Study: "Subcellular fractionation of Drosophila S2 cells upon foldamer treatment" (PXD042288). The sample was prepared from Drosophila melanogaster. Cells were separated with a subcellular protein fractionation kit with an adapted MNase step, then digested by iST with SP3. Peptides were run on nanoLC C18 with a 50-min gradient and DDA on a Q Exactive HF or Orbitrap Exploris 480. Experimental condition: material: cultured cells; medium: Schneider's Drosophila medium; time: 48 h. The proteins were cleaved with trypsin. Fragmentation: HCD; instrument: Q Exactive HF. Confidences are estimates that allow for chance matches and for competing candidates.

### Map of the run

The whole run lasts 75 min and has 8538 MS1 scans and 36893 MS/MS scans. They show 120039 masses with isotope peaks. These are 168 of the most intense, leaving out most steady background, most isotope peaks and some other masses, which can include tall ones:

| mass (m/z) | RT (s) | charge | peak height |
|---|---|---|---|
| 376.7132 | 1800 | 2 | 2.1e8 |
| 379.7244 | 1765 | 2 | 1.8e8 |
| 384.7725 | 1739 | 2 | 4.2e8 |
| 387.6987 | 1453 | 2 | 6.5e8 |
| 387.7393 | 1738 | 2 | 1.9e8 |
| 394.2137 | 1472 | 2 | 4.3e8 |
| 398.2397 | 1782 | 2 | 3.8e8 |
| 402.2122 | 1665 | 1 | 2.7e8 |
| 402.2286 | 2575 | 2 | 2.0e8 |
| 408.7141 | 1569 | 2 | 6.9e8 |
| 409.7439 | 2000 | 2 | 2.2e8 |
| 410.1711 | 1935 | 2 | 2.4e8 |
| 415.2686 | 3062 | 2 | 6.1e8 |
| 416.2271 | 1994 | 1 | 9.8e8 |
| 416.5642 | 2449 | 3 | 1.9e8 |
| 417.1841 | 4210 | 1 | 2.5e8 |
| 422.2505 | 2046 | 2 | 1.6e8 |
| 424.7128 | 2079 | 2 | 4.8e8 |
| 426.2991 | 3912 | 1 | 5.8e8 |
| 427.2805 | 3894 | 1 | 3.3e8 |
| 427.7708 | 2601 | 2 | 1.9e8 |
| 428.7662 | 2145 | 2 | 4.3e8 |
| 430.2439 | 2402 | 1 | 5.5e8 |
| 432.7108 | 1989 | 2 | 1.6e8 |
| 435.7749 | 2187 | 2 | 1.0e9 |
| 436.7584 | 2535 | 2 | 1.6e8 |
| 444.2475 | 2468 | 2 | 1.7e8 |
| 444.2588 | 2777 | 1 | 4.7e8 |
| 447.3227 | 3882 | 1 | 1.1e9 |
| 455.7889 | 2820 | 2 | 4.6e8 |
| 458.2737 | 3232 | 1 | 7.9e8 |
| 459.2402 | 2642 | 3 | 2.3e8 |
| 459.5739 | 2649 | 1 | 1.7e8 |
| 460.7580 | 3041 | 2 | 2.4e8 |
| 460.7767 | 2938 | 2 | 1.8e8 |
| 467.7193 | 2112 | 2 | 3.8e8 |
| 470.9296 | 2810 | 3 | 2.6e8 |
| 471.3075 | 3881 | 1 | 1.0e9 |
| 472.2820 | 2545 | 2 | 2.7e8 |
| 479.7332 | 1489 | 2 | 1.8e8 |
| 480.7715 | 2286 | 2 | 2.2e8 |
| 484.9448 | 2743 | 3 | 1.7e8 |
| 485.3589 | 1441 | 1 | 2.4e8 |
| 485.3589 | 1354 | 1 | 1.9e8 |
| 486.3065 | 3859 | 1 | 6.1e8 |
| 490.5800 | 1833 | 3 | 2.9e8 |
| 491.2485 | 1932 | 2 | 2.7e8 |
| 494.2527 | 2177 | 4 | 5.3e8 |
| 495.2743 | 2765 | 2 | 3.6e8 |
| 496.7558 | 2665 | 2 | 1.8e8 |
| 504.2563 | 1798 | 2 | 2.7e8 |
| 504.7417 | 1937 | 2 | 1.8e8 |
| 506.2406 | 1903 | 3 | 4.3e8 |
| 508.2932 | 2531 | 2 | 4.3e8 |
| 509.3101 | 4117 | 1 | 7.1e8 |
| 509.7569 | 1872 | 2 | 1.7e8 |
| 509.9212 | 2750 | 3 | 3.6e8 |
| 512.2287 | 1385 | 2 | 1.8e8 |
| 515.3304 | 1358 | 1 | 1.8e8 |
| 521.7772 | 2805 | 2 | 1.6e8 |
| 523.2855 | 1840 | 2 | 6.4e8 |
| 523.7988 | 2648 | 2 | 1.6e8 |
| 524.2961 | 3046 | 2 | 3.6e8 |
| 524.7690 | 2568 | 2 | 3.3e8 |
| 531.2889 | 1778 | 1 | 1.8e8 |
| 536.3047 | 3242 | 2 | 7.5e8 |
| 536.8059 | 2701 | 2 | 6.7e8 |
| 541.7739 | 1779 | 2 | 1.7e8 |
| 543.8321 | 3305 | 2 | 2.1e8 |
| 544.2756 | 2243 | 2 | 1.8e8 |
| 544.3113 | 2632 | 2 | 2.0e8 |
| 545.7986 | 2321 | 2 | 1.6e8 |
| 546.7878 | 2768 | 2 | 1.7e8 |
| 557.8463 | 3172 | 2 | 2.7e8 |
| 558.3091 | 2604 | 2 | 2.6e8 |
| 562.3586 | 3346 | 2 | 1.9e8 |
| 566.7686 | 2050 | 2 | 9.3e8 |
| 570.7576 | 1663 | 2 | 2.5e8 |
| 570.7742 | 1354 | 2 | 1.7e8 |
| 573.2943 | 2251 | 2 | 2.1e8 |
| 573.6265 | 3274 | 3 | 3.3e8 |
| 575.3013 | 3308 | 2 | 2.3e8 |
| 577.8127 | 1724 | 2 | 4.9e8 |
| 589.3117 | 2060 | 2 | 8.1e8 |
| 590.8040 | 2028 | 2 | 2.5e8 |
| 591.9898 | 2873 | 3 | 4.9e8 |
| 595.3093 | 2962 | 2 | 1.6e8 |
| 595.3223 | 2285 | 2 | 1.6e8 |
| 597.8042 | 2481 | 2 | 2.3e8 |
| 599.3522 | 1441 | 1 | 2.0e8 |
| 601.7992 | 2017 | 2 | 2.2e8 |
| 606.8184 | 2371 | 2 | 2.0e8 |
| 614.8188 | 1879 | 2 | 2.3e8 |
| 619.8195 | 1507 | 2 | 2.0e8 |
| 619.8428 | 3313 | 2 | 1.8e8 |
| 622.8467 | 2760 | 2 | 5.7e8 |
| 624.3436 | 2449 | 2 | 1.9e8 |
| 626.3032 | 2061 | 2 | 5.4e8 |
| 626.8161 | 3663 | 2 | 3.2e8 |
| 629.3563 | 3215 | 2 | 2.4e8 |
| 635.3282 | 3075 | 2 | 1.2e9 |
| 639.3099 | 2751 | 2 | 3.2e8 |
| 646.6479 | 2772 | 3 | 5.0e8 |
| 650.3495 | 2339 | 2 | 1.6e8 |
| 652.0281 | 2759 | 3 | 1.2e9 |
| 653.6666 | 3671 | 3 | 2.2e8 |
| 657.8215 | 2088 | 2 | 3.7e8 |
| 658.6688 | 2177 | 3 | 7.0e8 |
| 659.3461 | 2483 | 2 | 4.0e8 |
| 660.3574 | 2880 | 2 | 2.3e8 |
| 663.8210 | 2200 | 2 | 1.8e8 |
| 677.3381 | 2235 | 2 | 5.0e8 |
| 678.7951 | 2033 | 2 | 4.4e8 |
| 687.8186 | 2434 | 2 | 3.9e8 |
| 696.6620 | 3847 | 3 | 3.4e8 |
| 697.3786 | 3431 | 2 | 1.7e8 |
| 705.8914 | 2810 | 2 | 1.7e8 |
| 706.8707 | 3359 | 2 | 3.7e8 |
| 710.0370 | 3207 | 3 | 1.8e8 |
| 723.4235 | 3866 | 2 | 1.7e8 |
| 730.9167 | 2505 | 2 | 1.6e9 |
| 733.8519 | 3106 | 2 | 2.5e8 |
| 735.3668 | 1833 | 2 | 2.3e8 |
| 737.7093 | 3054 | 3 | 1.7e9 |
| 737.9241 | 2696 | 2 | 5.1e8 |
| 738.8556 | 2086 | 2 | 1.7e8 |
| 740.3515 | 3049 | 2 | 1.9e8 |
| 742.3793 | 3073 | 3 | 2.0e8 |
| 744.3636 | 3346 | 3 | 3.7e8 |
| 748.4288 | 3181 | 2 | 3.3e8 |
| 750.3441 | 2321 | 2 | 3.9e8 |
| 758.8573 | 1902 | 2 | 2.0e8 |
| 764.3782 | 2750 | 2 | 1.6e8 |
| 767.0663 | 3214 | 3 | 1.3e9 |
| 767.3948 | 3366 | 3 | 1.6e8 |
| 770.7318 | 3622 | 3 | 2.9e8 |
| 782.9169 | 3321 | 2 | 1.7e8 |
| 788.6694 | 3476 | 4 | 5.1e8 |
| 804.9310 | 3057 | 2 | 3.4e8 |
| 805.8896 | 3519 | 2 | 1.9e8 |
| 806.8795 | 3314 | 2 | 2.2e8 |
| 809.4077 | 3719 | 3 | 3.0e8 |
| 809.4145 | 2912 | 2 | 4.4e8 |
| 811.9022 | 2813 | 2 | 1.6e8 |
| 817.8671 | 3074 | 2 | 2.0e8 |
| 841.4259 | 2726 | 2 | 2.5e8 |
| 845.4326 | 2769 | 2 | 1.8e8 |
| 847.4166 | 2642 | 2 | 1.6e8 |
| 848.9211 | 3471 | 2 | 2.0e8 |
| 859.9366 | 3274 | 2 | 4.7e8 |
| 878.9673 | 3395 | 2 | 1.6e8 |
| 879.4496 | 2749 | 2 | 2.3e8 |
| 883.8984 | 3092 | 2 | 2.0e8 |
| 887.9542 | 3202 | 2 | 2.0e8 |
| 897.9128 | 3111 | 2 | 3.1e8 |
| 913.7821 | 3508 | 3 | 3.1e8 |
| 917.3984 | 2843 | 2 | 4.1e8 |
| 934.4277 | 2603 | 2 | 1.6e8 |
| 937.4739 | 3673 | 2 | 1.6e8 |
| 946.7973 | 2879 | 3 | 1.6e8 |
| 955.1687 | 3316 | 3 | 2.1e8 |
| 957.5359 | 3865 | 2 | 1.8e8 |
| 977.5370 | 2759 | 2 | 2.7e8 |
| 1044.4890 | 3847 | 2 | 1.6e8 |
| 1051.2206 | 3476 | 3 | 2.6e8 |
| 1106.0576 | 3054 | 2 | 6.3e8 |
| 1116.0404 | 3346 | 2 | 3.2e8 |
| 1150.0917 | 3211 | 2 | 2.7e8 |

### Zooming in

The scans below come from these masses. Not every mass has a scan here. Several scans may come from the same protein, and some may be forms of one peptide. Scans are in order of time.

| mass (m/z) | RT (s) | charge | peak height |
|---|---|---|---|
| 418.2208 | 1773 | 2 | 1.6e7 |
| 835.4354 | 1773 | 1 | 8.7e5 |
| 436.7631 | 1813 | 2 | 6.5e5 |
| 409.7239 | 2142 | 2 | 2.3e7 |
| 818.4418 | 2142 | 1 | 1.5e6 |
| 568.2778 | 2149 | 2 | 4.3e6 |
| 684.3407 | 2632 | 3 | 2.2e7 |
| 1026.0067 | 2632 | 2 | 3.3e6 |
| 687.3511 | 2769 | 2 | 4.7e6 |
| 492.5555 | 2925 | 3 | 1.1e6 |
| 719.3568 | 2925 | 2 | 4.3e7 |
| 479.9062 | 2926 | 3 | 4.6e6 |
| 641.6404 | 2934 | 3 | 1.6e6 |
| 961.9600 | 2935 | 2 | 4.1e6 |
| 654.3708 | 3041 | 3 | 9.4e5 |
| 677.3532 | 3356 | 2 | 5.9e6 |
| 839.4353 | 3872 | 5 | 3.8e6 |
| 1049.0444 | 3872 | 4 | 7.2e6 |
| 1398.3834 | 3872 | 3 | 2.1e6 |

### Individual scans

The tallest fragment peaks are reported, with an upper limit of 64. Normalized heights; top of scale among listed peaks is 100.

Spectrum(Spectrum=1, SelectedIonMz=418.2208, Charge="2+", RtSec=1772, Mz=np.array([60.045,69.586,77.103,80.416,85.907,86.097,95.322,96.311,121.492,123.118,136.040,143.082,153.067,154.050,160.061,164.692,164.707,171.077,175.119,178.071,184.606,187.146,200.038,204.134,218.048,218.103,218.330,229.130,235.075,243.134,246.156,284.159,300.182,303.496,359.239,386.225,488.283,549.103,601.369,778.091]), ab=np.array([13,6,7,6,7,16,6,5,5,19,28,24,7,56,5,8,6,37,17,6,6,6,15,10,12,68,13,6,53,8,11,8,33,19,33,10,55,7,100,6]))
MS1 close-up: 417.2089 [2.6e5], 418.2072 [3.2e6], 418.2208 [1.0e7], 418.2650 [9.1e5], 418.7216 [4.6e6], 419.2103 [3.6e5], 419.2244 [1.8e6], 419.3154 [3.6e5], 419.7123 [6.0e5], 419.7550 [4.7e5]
Assigned peaks:
- 60.045: a_1
- 86.097: imm L/I
- 171.077: b_2-CH4SO
- 175.119: y_1
- 229.130: y_2-NH3
- 235.075: b_2
- 246.156: y_2
- 284.159: b_3-CH4SO
- 359.239: y_3
- 386.225: precursor-CH4SO(2+)
- 488.283: y_4
- 601.369: y_5
Potential peptides:
1) SM[Oxidation]IEIAR | very strong
Source protein: T-complex protein 1 subunit gamma (CCT3, P48605)

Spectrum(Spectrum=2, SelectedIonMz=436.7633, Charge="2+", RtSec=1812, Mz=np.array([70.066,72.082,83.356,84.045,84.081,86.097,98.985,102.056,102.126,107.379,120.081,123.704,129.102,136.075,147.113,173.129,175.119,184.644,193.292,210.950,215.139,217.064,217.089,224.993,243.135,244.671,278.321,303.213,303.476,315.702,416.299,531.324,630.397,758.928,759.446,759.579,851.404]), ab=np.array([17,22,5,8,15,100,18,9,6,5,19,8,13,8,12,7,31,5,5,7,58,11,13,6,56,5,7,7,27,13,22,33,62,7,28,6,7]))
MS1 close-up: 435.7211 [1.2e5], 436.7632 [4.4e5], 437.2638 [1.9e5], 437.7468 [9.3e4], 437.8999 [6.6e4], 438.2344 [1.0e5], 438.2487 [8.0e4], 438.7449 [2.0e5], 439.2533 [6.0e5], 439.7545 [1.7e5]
Assigned peaks:
- 72.082: imm V
- 84.045: imm E-H2O
- 84.081: imm K-NH3
- 86.097: imm L/I
- 102.056: imm E
- 175.119: y_1
- 215.139: a_2
- 243.135: b_2
- 303.213: y_2
- 315.702: y_5(2+)
- 416.299: y_3
- 531.324: y_4
- 630.397: y_5
- 759.446: y_6
Potential peptides:
1) LEVDIKR | very strong
Source protein: T-complex protein 1 subunit gamma (CCT3, P48605) (or a close relative)

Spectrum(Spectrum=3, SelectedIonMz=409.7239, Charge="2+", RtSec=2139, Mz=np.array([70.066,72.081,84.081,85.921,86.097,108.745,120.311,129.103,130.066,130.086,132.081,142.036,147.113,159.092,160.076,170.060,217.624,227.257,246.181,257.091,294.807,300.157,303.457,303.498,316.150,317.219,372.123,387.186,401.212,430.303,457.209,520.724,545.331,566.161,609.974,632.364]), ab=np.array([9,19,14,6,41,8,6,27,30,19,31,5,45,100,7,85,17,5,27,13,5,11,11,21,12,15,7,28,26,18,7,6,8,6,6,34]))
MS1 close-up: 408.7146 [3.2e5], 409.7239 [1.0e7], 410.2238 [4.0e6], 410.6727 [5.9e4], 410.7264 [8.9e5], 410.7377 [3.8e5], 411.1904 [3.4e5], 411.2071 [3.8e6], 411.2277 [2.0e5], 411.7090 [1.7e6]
Assigned peaks:
- 72.081: imm V
- 84.081: imm K-NH3
- 86.097: imm L/I
- 129.103: y_1-H2O
- 130.086: y_1-NH3
- 147.113: y_1
- 159.092: imm W
- 246.181: y_2
- 300.157: internal-DLA
- 316.150: internal-SDL
- 317.219: y_3
- 387.186: internal-SDLA
- 401.212: precursor-NH3(2+)
- 430.303: y_4
- 545.331: y_5
- 632.364: y_6
Potential peptides:
1) WSDLAVK | very strong
Source protein: T-complex protein 1 subunit gamma (CCT3, P48605)

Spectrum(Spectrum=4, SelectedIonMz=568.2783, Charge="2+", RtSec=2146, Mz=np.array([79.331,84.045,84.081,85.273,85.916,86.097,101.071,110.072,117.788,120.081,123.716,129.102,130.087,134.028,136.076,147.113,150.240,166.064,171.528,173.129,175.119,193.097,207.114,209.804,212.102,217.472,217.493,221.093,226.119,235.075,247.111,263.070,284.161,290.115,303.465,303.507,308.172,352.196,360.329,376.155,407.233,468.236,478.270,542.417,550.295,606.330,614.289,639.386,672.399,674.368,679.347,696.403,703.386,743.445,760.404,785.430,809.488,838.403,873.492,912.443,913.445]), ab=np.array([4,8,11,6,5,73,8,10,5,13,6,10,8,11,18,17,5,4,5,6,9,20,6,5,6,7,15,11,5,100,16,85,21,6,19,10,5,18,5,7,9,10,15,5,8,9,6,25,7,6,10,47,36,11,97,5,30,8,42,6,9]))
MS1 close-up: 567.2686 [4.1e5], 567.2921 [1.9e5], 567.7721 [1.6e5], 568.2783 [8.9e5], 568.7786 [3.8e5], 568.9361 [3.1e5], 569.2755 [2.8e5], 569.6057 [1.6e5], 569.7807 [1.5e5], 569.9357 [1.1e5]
Assigned peaks:
- 84.045: imm Q-NH3
- 84.081: imm K-NH3
- 86.097: imm L/I
- 101.071: imm Q
- 129.102: y_1-H2O
- 130.087: y_1-NH3
- 147.113: y_1
- 226.119: internal-PQ
- 235.075: a_2
- 263.070: b_2
- 352.196: y_6(2+)
- 376.155: b_3
- 407.233: y_3
- 478.270: y_4
- 606.330: y_5
- 639.386: y_6-CH4SO
- 696.403: y_7-CH4SO
- 703.386: y_6
- 760.404: y_7
- 809.488: y_8-CH4SO
- 873.492: y_8
Potential peptides:
1) TC[+58.0055]LGPQAM[+15.9949]LK | strong
Source protein: T-complex protein 1 subunit gamma (CCT3, P48605)

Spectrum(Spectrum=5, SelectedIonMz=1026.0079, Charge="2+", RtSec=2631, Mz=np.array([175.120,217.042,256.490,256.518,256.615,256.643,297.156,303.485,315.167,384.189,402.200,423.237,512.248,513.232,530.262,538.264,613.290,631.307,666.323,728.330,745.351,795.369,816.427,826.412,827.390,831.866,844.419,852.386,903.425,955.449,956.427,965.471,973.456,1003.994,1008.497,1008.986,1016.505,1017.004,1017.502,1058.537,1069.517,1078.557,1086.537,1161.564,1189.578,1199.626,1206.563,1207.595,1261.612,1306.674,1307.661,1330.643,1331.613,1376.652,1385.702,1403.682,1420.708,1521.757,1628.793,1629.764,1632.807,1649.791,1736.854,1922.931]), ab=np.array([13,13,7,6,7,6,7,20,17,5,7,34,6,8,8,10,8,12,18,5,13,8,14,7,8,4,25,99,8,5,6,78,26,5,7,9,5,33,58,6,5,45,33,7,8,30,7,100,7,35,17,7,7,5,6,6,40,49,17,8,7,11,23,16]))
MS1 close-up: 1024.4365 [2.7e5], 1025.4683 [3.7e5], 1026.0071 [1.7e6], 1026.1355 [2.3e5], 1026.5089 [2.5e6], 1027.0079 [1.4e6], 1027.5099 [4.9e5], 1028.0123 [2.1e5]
Assigned peaks:
- 175.120: y_1
- 297.156: b_3-H2O
- 315.167: b_3
- 384.189: b_4-H2O
- 402.200: b_4
- 423.237: y_3
- 512.248: b_5-H2O
- 513.232: b_5-NH3
- 530.262: b_5
- 538.264: y_4
- 613.290: b_6-H2O
- 631.307: b_6
- 666.323: y_5
- 728.330: b_7-NH3
- 745.351: b_7
- 795.369: y_6
- 816.427: a_8
- 826.412: b_8-H2O
- 827.390: b_8-NH3
- 844.419: b_8
- 852.386: y_7
- 955.449: b_9-H2O
- 956.427: b_9-NH3
- 965.471: y_8
- 973.456: b_9
- 1017.004: precursor-H2O(2+)
- 1017.502: precursor-NH3(2+)
- 1069.517: b_10-NH3
- 1078.557: y_9
- 1086.537: b_10
- 1189.578: y_10-H2O
- 1199.626: b_11
- 1207.595: y_10
- 1306.674: y_11
- 1385.702: b_13
- 1403.682: y_12-NH3
- 1420.708: y_12
- 1521.757: y_13
- 1628.793: b_15
- 1632.807: y_14-NH3
- 1736.854: y_15
- 1922.931: y_17
Potential peptides:
1) KGESQTNVEIIGEQDFTR | very strong
Source protein: T-complex protein 1 subunit gamma (CCT3, P48605)

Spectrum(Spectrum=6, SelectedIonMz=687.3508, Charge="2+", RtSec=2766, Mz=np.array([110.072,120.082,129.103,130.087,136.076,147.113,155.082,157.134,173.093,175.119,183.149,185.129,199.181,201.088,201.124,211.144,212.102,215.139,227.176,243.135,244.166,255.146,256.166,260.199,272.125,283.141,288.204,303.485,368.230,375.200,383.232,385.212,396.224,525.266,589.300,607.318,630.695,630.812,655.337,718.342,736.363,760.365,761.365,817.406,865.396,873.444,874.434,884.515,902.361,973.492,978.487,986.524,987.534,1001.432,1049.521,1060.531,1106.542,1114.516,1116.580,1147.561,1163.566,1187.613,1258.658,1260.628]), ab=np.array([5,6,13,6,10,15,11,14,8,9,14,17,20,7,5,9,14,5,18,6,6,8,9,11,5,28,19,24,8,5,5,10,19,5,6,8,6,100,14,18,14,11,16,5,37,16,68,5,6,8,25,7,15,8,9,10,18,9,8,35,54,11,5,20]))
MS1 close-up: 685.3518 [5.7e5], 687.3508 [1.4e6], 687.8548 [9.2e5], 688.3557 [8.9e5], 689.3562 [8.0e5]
Assigned peaks:
- 129.103: y_1-H2O
- 130.087: y_1-NH3
- 147.113: y_1
- 155.082: internal-PG
- 157.134: internal-AI-CO
- 183.149: a_2
- 185.129: internal-AI
- 211.144: b_2
- 212.102: internal-PGG
- 215.139: internal-IE-CO
- 243.135: internal-IE
- 260.199: y_2
- 283.141: internal-PGGA
- 368.230: a_5
- 396.224: b_5
- 525.266: y_9(2+)
- 589.300: y_5-H2O
- 607.318: y_5
- 630.812: y_12(2+)
- 718.342: y_6-H2O
- 736.363: y_6
- 865.396: y_7
- 978.487: y_8
- 1049.521: y_9
- 1106.542: y_10
- 1114.516: b_11
- 1163.566: y_11
- 1260.628: y_12
Potential peptides:
1) IPGGAIEESC[+58.0055]VLK | strong
Source protein: T-complex protein 1 subunit gamma (CCT3, P48605)
Further peaks fit a co-eluting peptide: ILSSVGVEVDAER, charge 2, m/z 687.37; its peaks: y_1 175.119, b_2 227.176, y_3 375.200, y_7 817.406, y_8 874.434, b_9 884.515, y_9 973.492, y_10 1060.531, y_11 1147.561

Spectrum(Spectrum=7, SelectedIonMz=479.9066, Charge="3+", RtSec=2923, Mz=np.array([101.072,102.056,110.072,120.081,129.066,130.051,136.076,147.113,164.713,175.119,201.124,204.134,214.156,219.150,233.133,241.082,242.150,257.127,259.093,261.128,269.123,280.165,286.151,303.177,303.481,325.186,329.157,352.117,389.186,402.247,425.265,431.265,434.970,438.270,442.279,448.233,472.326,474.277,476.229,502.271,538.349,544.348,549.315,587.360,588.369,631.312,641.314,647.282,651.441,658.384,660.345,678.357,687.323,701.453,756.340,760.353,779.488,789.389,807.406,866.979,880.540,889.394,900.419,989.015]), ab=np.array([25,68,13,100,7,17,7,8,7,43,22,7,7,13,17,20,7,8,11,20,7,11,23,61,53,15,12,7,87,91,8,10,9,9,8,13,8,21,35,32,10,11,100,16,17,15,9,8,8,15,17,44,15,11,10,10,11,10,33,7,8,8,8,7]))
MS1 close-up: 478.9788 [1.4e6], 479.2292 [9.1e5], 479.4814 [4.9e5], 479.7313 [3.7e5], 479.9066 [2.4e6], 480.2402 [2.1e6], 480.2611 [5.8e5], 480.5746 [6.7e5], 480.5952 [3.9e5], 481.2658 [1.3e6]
Assigned peaks:
- 101.072: imm Q
- 102.056: imm E
- 120.081: imm F
- 175.119: y_1
- 214.156: internal-LQ-CO
- 233.133: a_2
- 241.082: internal-EE-H2O
- 242.150: internal-LQ
- 259.093: internal-EE
- 261.128: b_2
- 286.151: y_2-NH3
- 303.177: y_2
- 325.186: b_3-CH4SO
- 389.186: b_3
- 402.247: y_3
- 438.270: b_4-CH4SO
- 474.277: a_4
- 502.271: b_4
- 549.315: y_4
- 631.312: b_5
- 660.345: y_5-H2O
- 678.357: y_5
- 760.353: b_6
- 789.389: y_6-H2O
- 807.406: y_6
- 889.394: b_7
Potential peptides:
1) M[Oxidation]LQIEEEFVQR | very strong
Source protein: T-complex protein 1 subunit gamma (CCT3, P48605)

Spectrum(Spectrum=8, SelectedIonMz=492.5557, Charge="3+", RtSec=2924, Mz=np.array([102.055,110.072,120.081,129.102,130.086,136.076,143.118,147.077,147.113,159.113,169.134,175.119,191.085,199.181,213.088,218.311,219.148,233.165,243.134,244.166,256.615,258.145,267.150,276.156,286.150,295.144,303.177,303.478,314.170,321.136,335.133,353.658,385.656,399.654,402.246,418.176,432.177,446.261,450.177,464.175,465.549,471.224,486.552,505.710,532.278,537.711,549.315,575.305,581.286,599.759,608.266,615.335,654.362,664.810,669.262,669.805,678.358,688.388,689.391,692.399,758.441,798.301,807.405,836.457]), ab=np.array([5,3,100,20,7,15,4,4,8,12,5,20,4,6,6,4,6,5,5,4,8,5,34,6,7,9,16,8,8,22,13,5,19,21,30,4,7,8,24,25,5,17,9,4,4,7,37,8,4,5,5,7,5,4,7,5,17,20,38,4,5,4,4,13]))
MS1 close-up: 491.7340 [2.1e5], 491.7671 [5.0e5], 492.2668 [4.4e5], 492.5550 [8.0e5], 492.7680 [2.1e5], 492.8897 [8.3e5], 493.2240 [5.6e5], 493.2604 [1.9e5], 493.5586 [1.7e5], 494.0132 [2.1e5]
Relative to scan 7, the neutral mass is about 37.95 Da heavier. The peaks in common include that scan's y_1, y_2, y_3, y_4, y_5 and y_6. Shifted by that mass: scan 7's b_5 to 669.262, b_6 to 798.301.
Assigned peaks:
- 102.055: imm E
- 120.081: imm F
- 175.119: y_1
- 286.150: y_2-NH3
- 303.177: y_2
- 402.246: y_3
- 471.224: precursor-CH4SO(3+)
- 486.552: precursor-H2O(3+)
- 549.315: y_4
- 599.759: y_9-NH3(2+)
- 608.266: y_9(2+)
- 664.810: y_10(2+)
- 669.262: b_5
- 678.358: y_5
- 798.301: b_6
- 807.405: y_6
Potential peptides:
1) M[Oxidation]LQIEEEFVQR with a calcium ion in place of two protons (+37.947 Da); the site is not settled | strong
Source protein: T-complex protein 1 subunit gamma (CCT3, P48605)

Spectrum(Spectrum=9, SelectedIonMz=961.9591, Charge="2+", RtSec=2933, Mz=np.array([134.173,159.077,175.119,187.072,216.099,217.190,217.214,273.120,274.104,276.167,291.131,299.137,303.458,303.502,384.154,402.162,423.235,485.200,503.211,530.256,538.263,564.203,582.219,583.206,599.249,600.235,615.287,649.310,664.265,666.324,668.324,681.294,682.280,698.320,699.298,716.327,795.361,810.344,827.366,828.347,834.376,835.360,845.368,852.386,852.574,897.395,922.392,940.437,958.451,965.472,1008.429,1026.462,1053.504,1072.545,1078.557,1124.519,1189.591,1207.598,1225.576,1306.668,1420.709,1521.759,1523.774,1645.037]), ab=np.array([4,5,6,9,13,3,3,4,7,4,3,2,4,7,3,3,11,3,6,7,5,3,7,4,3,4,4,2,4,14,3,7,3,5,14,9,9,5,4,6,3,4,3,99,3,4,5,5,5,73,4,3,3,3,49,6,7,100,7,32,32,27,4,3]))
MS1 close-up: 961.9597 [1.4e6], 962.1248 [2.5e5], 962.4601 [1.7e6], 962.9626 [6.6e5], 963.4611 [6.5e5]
Compared with scan 5, this peptide measures about 128.10 Da lighter. Recurring here: that scan's y_6, y_7, y_8, y_9, y_10, y_11, y_12 and y_13. Moved by the same mass: that scan's b_3 to 187.072 (b_2 here), b_4 to 274.104 (b_3 here), b_5 to 402.162 (b_4 here), b_6 to 503.211 (b_5 here), b_8 to 716.327 (b_7 here).
Assigned peaks:
- 159.077: a_2
- 175.119: y_1
- 187.072: b_2
- 216.099: internal-SQ
- 274.104: b_3
- 276.167: y_2
- 384.154: b_4-H2O
- 402.162: b_4
- 423.235: y_3
- 485.200: b_5-H2O
- 503.211: b_5
- 538.263: y_4
- 599.249: b_6-H2O
- 666.324: y_5
- 699.298: b_7-NH3
- 716.327: b_7
- 795.361: y_6
- 834.376: y_7-H2O
- 835.360: y_7-NH3
- 845.368: b_8
- 852.386: y_7
- 940.437: b_9-H2O
- 958.451: b_9
- 965.472: y_8
- 1078.557: y_9
- 1189.591: y_10-H2O
- 1207.598: y_10
- 1306.668: y_11
- 1420.709: y_12
- 1521.759: y_13
Potential peptides:
1) GESQTNVEIIGEQDFTR | very strong
Source protein: T-complex protein 1 subunit gamma (CCT3, P48605)

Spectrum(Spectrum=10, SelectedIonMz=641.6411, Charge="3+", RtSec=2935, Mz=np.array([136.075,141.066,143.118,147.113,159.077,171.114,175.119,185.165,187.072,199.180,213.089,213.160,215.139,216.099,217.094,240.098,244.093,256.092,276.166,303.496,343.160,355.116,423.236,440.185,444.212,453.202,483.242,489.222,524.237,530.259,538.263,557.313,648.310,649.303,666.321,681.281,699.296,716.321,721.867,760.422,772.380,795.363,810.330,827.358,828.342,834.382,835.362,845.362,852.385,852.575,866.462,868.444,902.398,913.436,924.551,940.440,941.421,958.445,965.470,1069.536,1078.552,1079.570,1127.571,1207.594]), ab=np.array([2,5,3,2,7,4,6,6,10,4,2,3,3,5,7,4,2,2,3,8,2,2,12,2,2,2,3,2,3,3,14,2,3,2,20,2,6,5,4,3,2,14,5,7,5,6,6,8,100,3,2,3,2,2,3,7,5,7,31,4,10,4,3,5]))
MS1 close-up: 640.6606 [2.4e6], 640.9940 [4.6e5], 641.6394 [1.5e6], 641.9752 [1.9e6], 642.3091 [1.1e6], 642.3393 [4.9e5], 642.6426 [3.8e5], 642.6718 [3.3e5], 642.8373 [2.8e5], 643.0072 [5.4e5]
The same neutral mass as scan 9, at another charge and at about the same time. Recurring here: scan 9's y_3, y_4, y_5, y_6, y_7, y_8, y_9 and y_10.
Assigned peaks:
- 143.118: internal-IG-CO
- 159.077: a_2
- 171.114: internal-IG
- 175.119: y_1
- 187.072: b_2
- 216.099: internal-SQ
- 244.093: internal-QD
- 256.092: b_3-H2O
- 276.166: y_2
- 343.160: internal-NVE
- 423.236: y_3
- 444.212: internal-TNVE
- 483.242: y_8(2+)
- 538.263: y_4
- 648.310: y_5-H2O
- 666.321: y_5
- 699.296: b_7-NH3
- 716.321: b_7
- 795.363: y_6
- 827.358: b_8-H2O
- 828.342: b_8-NH3
- 834.382: y_7-H2O
- 835.362: y_7-NH3
- 845.362: b_8
- 852.385: y_7
- 940.440: b_9-H2O
- 941.421: b_9-NH3
- 958.445: b_9
- 965.470: y_8
- 1078.552: y_9
- 1207.594: y_10
Potential peptides:
1) GESQTNVEIIGEQDFTR | very strong
Source protein: T-complex protein 1 subunit gamma (CCT3, P48605)

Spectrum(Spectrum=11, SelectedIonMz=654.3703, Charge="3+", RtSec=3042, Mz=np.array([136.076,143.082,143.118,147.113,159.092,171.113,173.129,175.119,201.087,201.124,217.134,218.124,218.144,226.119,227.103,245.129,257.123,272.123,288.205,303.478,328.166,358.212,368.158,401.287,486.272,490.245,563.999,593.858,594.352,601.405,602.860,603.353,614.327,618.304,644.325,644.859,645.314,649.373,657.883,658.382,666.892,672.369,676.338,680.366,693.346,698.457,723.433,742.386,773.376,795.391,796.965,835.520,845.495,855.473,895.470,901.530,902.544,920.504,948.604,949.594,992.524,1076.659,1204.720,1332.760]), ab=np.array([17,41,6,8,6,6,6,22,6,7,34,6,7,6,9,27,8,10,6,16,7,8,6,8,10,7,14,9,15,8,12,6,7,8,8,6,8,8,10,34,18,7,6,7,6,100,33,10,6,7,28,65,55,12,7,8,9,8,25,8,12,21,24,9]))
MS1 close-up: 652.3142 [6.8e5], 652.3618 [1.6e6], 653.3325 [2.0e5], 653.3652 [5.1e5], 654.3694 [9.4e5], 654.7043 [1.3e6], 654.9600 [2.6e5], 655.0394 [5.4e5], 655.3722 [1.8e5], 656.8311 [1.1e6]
Assigned peaks:
- 143.082: b_2
- 173.129: internal-TV-CO
- 175.119: y_1
- 201.087: internal-AE
- 201.124: internal-TV
- 217.134: internal-PF-CO
- 227.103: internal-EP
- 245.129: internal-PF
- 257.123: internal-QQ
- 272.123: b_3
- 288.205: y_2
- 358.212: internal-PFL
- 401.287: y_3
- 486.272: internal-PFLQ
- 563.999: y_14(3+)
- 593.858: y_10-H2O(2+)
- 594.352: y_10-NH3(2+)
- 601.405: y_5
- 602.860: y_10(2+)
- 614.327: internal-PFLQQ
- 657.883: y_11-H2O(2+)
- 658.382: y_11-NH3(2+)
- 666.892: y_11(2+)
- 698.457: y_6
- 723.433: y_12(2+)
- 742.386: internal-PFLQQQ
- 796.965: y_13(2+)
- 835.520: y_7
- 845.495: y_14(2+)
- 948.604: y_8
- 1076.659: y_9
- 1204.720: y_10
Potential peptides:
1) AAEPFLQQQIHPTVIIR | very strong
Source protein: T-complex protein 1 subunit gamma (CCT3, P48605)

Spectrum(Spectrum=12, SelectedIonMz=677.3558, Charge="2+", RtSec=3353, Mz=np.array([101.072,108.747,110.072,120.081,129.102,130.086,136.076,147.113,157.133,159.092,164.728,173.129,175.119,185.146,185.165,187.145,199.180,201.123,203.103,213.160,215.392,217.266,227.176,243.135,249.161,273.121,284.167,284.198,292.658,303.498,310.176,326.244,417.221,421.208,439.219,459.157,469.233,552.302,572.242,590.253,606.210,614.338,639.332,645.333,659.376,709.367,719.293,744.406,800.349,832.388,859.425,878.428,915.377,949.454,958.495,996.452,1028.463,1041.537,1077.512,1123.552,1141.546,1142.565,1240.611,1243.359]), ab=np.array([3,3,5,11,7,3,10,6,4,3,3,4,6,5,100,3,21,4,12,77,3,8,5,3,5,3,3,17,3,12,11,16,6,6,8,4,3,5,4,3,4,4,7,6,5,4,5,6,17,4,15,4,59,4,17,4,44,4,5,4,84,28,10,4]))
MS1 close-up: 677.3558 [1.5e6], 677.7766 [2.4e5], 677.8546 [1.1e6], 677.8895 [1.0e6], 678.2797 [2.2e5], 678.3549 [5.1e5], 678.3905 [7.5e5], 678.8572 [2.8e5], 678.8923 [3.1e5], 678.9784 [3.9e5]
Assigned peaks:
- 129.102: y_1-H2O
- 130.086: y_1-NH3
- 136.076: imm Y
- 147.113: y_1
- 173.129: internal-SL-CO
- 185.165: a_2
- 199.180: internal-LL-CO
- 201.123: internal-SL
- 213.160: b_2
- 227.176: internal-LL
- 243.135: internal-LE
- 310.176: y_2
- 326.244: b_3
- 421.208: y_3-H2O
- 439.219: y_3
- 552.302: y_4
- 639.332: y_5
- 800.349: y_6
- 915.377: y_7
- 1028.463: y_8
- 1141.546: y_9
- 1240.611: y_10
Potential peptides:
1) IVLLDC[+58.0055]SLEYK | strong
Source protein: T-complex protein 1 subunit gamma (CCT3, P48605)
Further peaks fit a co-eluting peptide: LVAIVDVIDQNR, charge 2, m/z 677.89; its peaks: y_1 175.119, b_3 284.198, y_3 417.221, y_5 645.333, y_7 859.425, y_8 958.495

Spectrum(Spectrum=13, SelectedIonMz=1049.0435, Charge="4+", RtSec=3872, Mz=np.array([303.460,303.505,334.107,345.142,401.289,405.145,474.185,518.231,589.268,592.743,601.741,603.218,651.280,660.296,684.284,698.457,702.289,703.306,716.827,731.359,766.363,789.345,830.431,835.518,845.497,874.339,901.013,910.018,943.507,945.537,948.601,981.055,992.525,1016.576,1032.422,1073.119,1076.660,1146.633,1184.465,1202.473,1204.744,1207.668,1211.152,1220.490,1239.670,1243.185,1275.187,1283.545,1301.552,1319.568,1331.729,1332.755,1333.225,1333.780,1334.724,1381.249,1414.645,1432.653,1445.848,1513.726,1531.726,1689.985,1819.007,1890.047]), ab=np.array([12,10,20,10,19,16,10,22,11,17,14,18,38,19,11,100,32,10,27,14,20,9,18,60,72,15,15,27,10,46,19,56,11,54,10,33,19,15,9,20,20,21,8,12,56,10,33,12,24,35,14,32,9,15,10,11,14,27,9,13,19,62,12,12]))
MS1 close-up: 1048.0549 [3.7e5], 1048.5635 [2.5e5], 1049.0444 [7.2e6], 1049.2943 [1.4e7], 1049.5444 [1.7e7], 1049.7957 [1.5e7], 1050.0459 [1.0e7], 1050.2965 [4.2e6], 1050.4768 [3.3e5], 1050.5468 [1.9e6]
Relative to scan 11, the neutral mass is about 2232.06 Da heavier. Recurring here: scan 11's y_3, y_6, y_7, y_8, y_9 and y_14(2+).
Assigned peaks:
- 334.107: internal-GEM[Oxidation]
- 345.142: b_3
- 401.289: y_3
- 405.145: internal-AGEM[Oxidation]
- 474.185: b_4
- 603.218: b_5
- 684.284: b_6-H2O
- 698.457: y_6
- 702.289: b_6
- 835.518: y_7
- 845.497: y_14(2+)
- 874.339: b_8
- 901.013: y_15-H2O(2+)
- 910.018: y_15(2+)
- 945.537: y_16(2+)
- 948.601: y_8
- 981.055: y_17(2+)
- 1016.576: y_18(2+)
- 1032.422: b_10
- 1073.119: y_19(2+)
- 1076.660: y_9
- 1146.633: y_20(2+)
- 1202.473: b_12-H2O
- 1207.668: y_22-CH4SO(2+)
- 1211.152: y_21(2+)
- 1220.490: b_12
- 1239.670: y_22(2+)
- 1243.185: y_23-CH4SO(2+)
- 1275.187: y_23(2+)
- 1301.552: b_13-H2O
- 1319.568: b_13
- 1331.729: y_24(2+)
- 1381.249: y_25(2+)
- 1414.645: b_14-H2O
- 1432.653: b_14
- 1445.848: y_12
- 1513.726: b_15-H2O
- 1531.726: b_15
- 1689.985: y_14
- 1819.007: y_15
- 1890.047: y_16
Potential peptides:
1) TQDEEVGDGTTSVIVLAGEM[Oxidation]LAAAEPFLQQQIHPTVIIR | very strong
Source protein: T-complex protein 1 subunit gamma (CCT3, P48605)

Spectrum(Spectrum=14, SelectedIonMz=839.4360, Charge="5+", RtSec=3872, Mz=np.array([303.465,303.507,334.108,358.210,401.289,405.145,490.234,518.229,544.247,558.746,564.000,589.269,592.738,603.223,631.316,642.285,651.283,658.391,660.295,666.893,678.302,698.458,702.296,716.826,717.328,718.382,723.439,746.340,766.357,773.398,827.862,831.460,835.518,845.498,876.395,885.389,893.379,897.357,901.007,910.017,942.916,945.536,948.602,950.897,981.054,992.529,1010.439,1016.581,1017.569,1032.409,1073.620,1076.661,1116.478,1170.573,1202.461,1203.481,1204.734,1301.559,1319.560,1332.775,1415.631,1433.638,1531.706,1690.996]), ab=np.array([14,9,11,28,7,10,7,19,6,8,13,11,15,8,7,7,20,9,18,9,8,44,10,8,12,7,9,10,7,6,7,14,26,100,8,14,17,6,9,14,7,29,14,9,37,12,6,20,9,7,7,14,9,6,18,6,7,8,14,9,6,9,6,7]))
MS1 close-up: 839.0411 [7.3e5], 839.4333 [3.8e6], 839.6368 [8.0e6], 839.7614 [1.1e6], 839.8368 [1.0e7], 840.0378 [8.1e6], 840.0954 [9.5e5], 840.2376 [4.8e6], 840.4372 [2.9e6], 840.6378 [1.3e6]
The same neutral mass as scan 13, in a different charge state and at about the same time. Recurring here: scan 13's y_7, y_8, y_9, y_14(2+), y_15(2+), y_16(2+), y_17(2+) and y_18(2+).
Assigned peaks:
- 334.108: internal-GEM[Oxidation]
- 401.289: y_3
- 405.145: internal-AGEM[Oxidation]
- 564.000: y_14(3+)
- 603.223: b_5
- 666.893: y_11(2+)
- 698.458: y_6
- 702.296: b_6
- 723.439: y_12(2+)
- 835.518: y_7
- 845.498: y_14(2+)
- 901.007: y_15-H2O(2+)
- 910.017: y_15(2+)
- 945.536: y_16(2+)
- 948.602: y_8
- 981.054: y_17(2+)
- 1016.581: y_18(2+)
- 1032.409: b_10
- 1076.661: y_9
- 1203.481: b_12-NH3
- 1301.559: b_13-H2O
- 1319.560: b_13
- 1332.775: y_11
- 1415.631: b_14-NH3
- 1531.706: b_15
Potential peptides:
1) TQDEEVGDGTTSVIVLAGEM[Oxidation]LAAAEPFLQQQIHPTVIIR | strong
Source protein: T-complex protein 1 subunit gamma (CCT3, P48605)

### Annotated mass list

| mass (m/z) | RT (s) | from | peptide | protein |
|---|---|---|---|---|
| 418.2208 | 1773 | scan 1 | SM[Oxidation]IEIAR | CCT3 |
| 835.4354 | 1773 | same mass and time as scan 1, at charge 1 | SM[Oxidation]IEIAR | CCT3 |
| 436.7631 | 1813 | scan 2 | LEVDIKR | CCT3 (or a close relative) |
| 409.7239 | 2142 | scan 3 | WSDLAVK | CCT3 |
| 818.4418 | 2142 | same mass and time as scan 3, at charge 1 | WSDLAVK | CCT3 |
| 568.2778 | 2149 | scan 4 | TC[+58.0055]LGPQAM[+15.9949]LK | CCT3 |
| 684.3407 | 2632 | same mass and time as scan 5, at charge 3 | KGESQTNVEIIGEQDFTR | CCT3 |
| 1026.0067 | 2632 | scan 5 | KGESQTNVEIIGEQDFTR | CCT3 |
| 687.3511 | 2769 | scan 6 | IPGGAIEESC[+58.0055]VLK | CCT3 |
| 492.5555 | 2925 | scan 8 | M[Oxidation]LQIEEEFVQR and a calcium ion in place of two protons (+37.947 Da), position not fixed by the fragments | CCT3 |
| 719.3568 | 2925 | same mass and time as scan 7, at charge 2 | M[Oxidation]LQIEEEFVQR | CCT3 |
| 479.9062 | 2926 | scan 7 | M[Oxidation]LQIEEEFVQR | CCT3 |
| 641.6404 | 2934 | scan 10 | GESQTNVEIIGEQDFTR | CCT3 |
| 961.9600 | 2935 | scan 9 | GESQTNVEIIGEQDFTR | CCT3 |
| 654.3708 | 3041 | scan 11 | AAEPFLQQQIHPTVIIR | CCT3 |
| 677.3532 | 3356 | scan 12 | IVLLDC[+58.0055]SLEYK | CCT3 |
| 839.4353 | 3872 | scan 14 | TQDEEVGDGTTSVIVLAGEM[Oxidation]LAAAEPFLQQQIHPTVIIR | CCT3 |
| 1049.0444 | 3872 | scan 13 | TQDEEVGDGTTSVIVLAGEM[Oxidation]LAAAEPFLQQQIHPTVIIR | CCT3 |
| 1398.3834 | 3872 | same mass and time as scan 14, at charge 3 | TQDEEVGDGTTSVIVLAGEM[Oxidation]LAAAEPFLQQQIHPTVIIR | CCT3 |

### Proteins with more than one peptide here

- Scans 1, 2, 3, 4, 5, 6, 7, 8, 9, 10, 11, 12, 13 and 14: 11 peptides of T-complex protein 1 subunit gamma (CCT3, P48605). These scans cover residues 40-49, 80-125, 170-176, 193-199, 206-218 and 240-279 of its 544 residues. 1 of the peptides could also come from a close relative.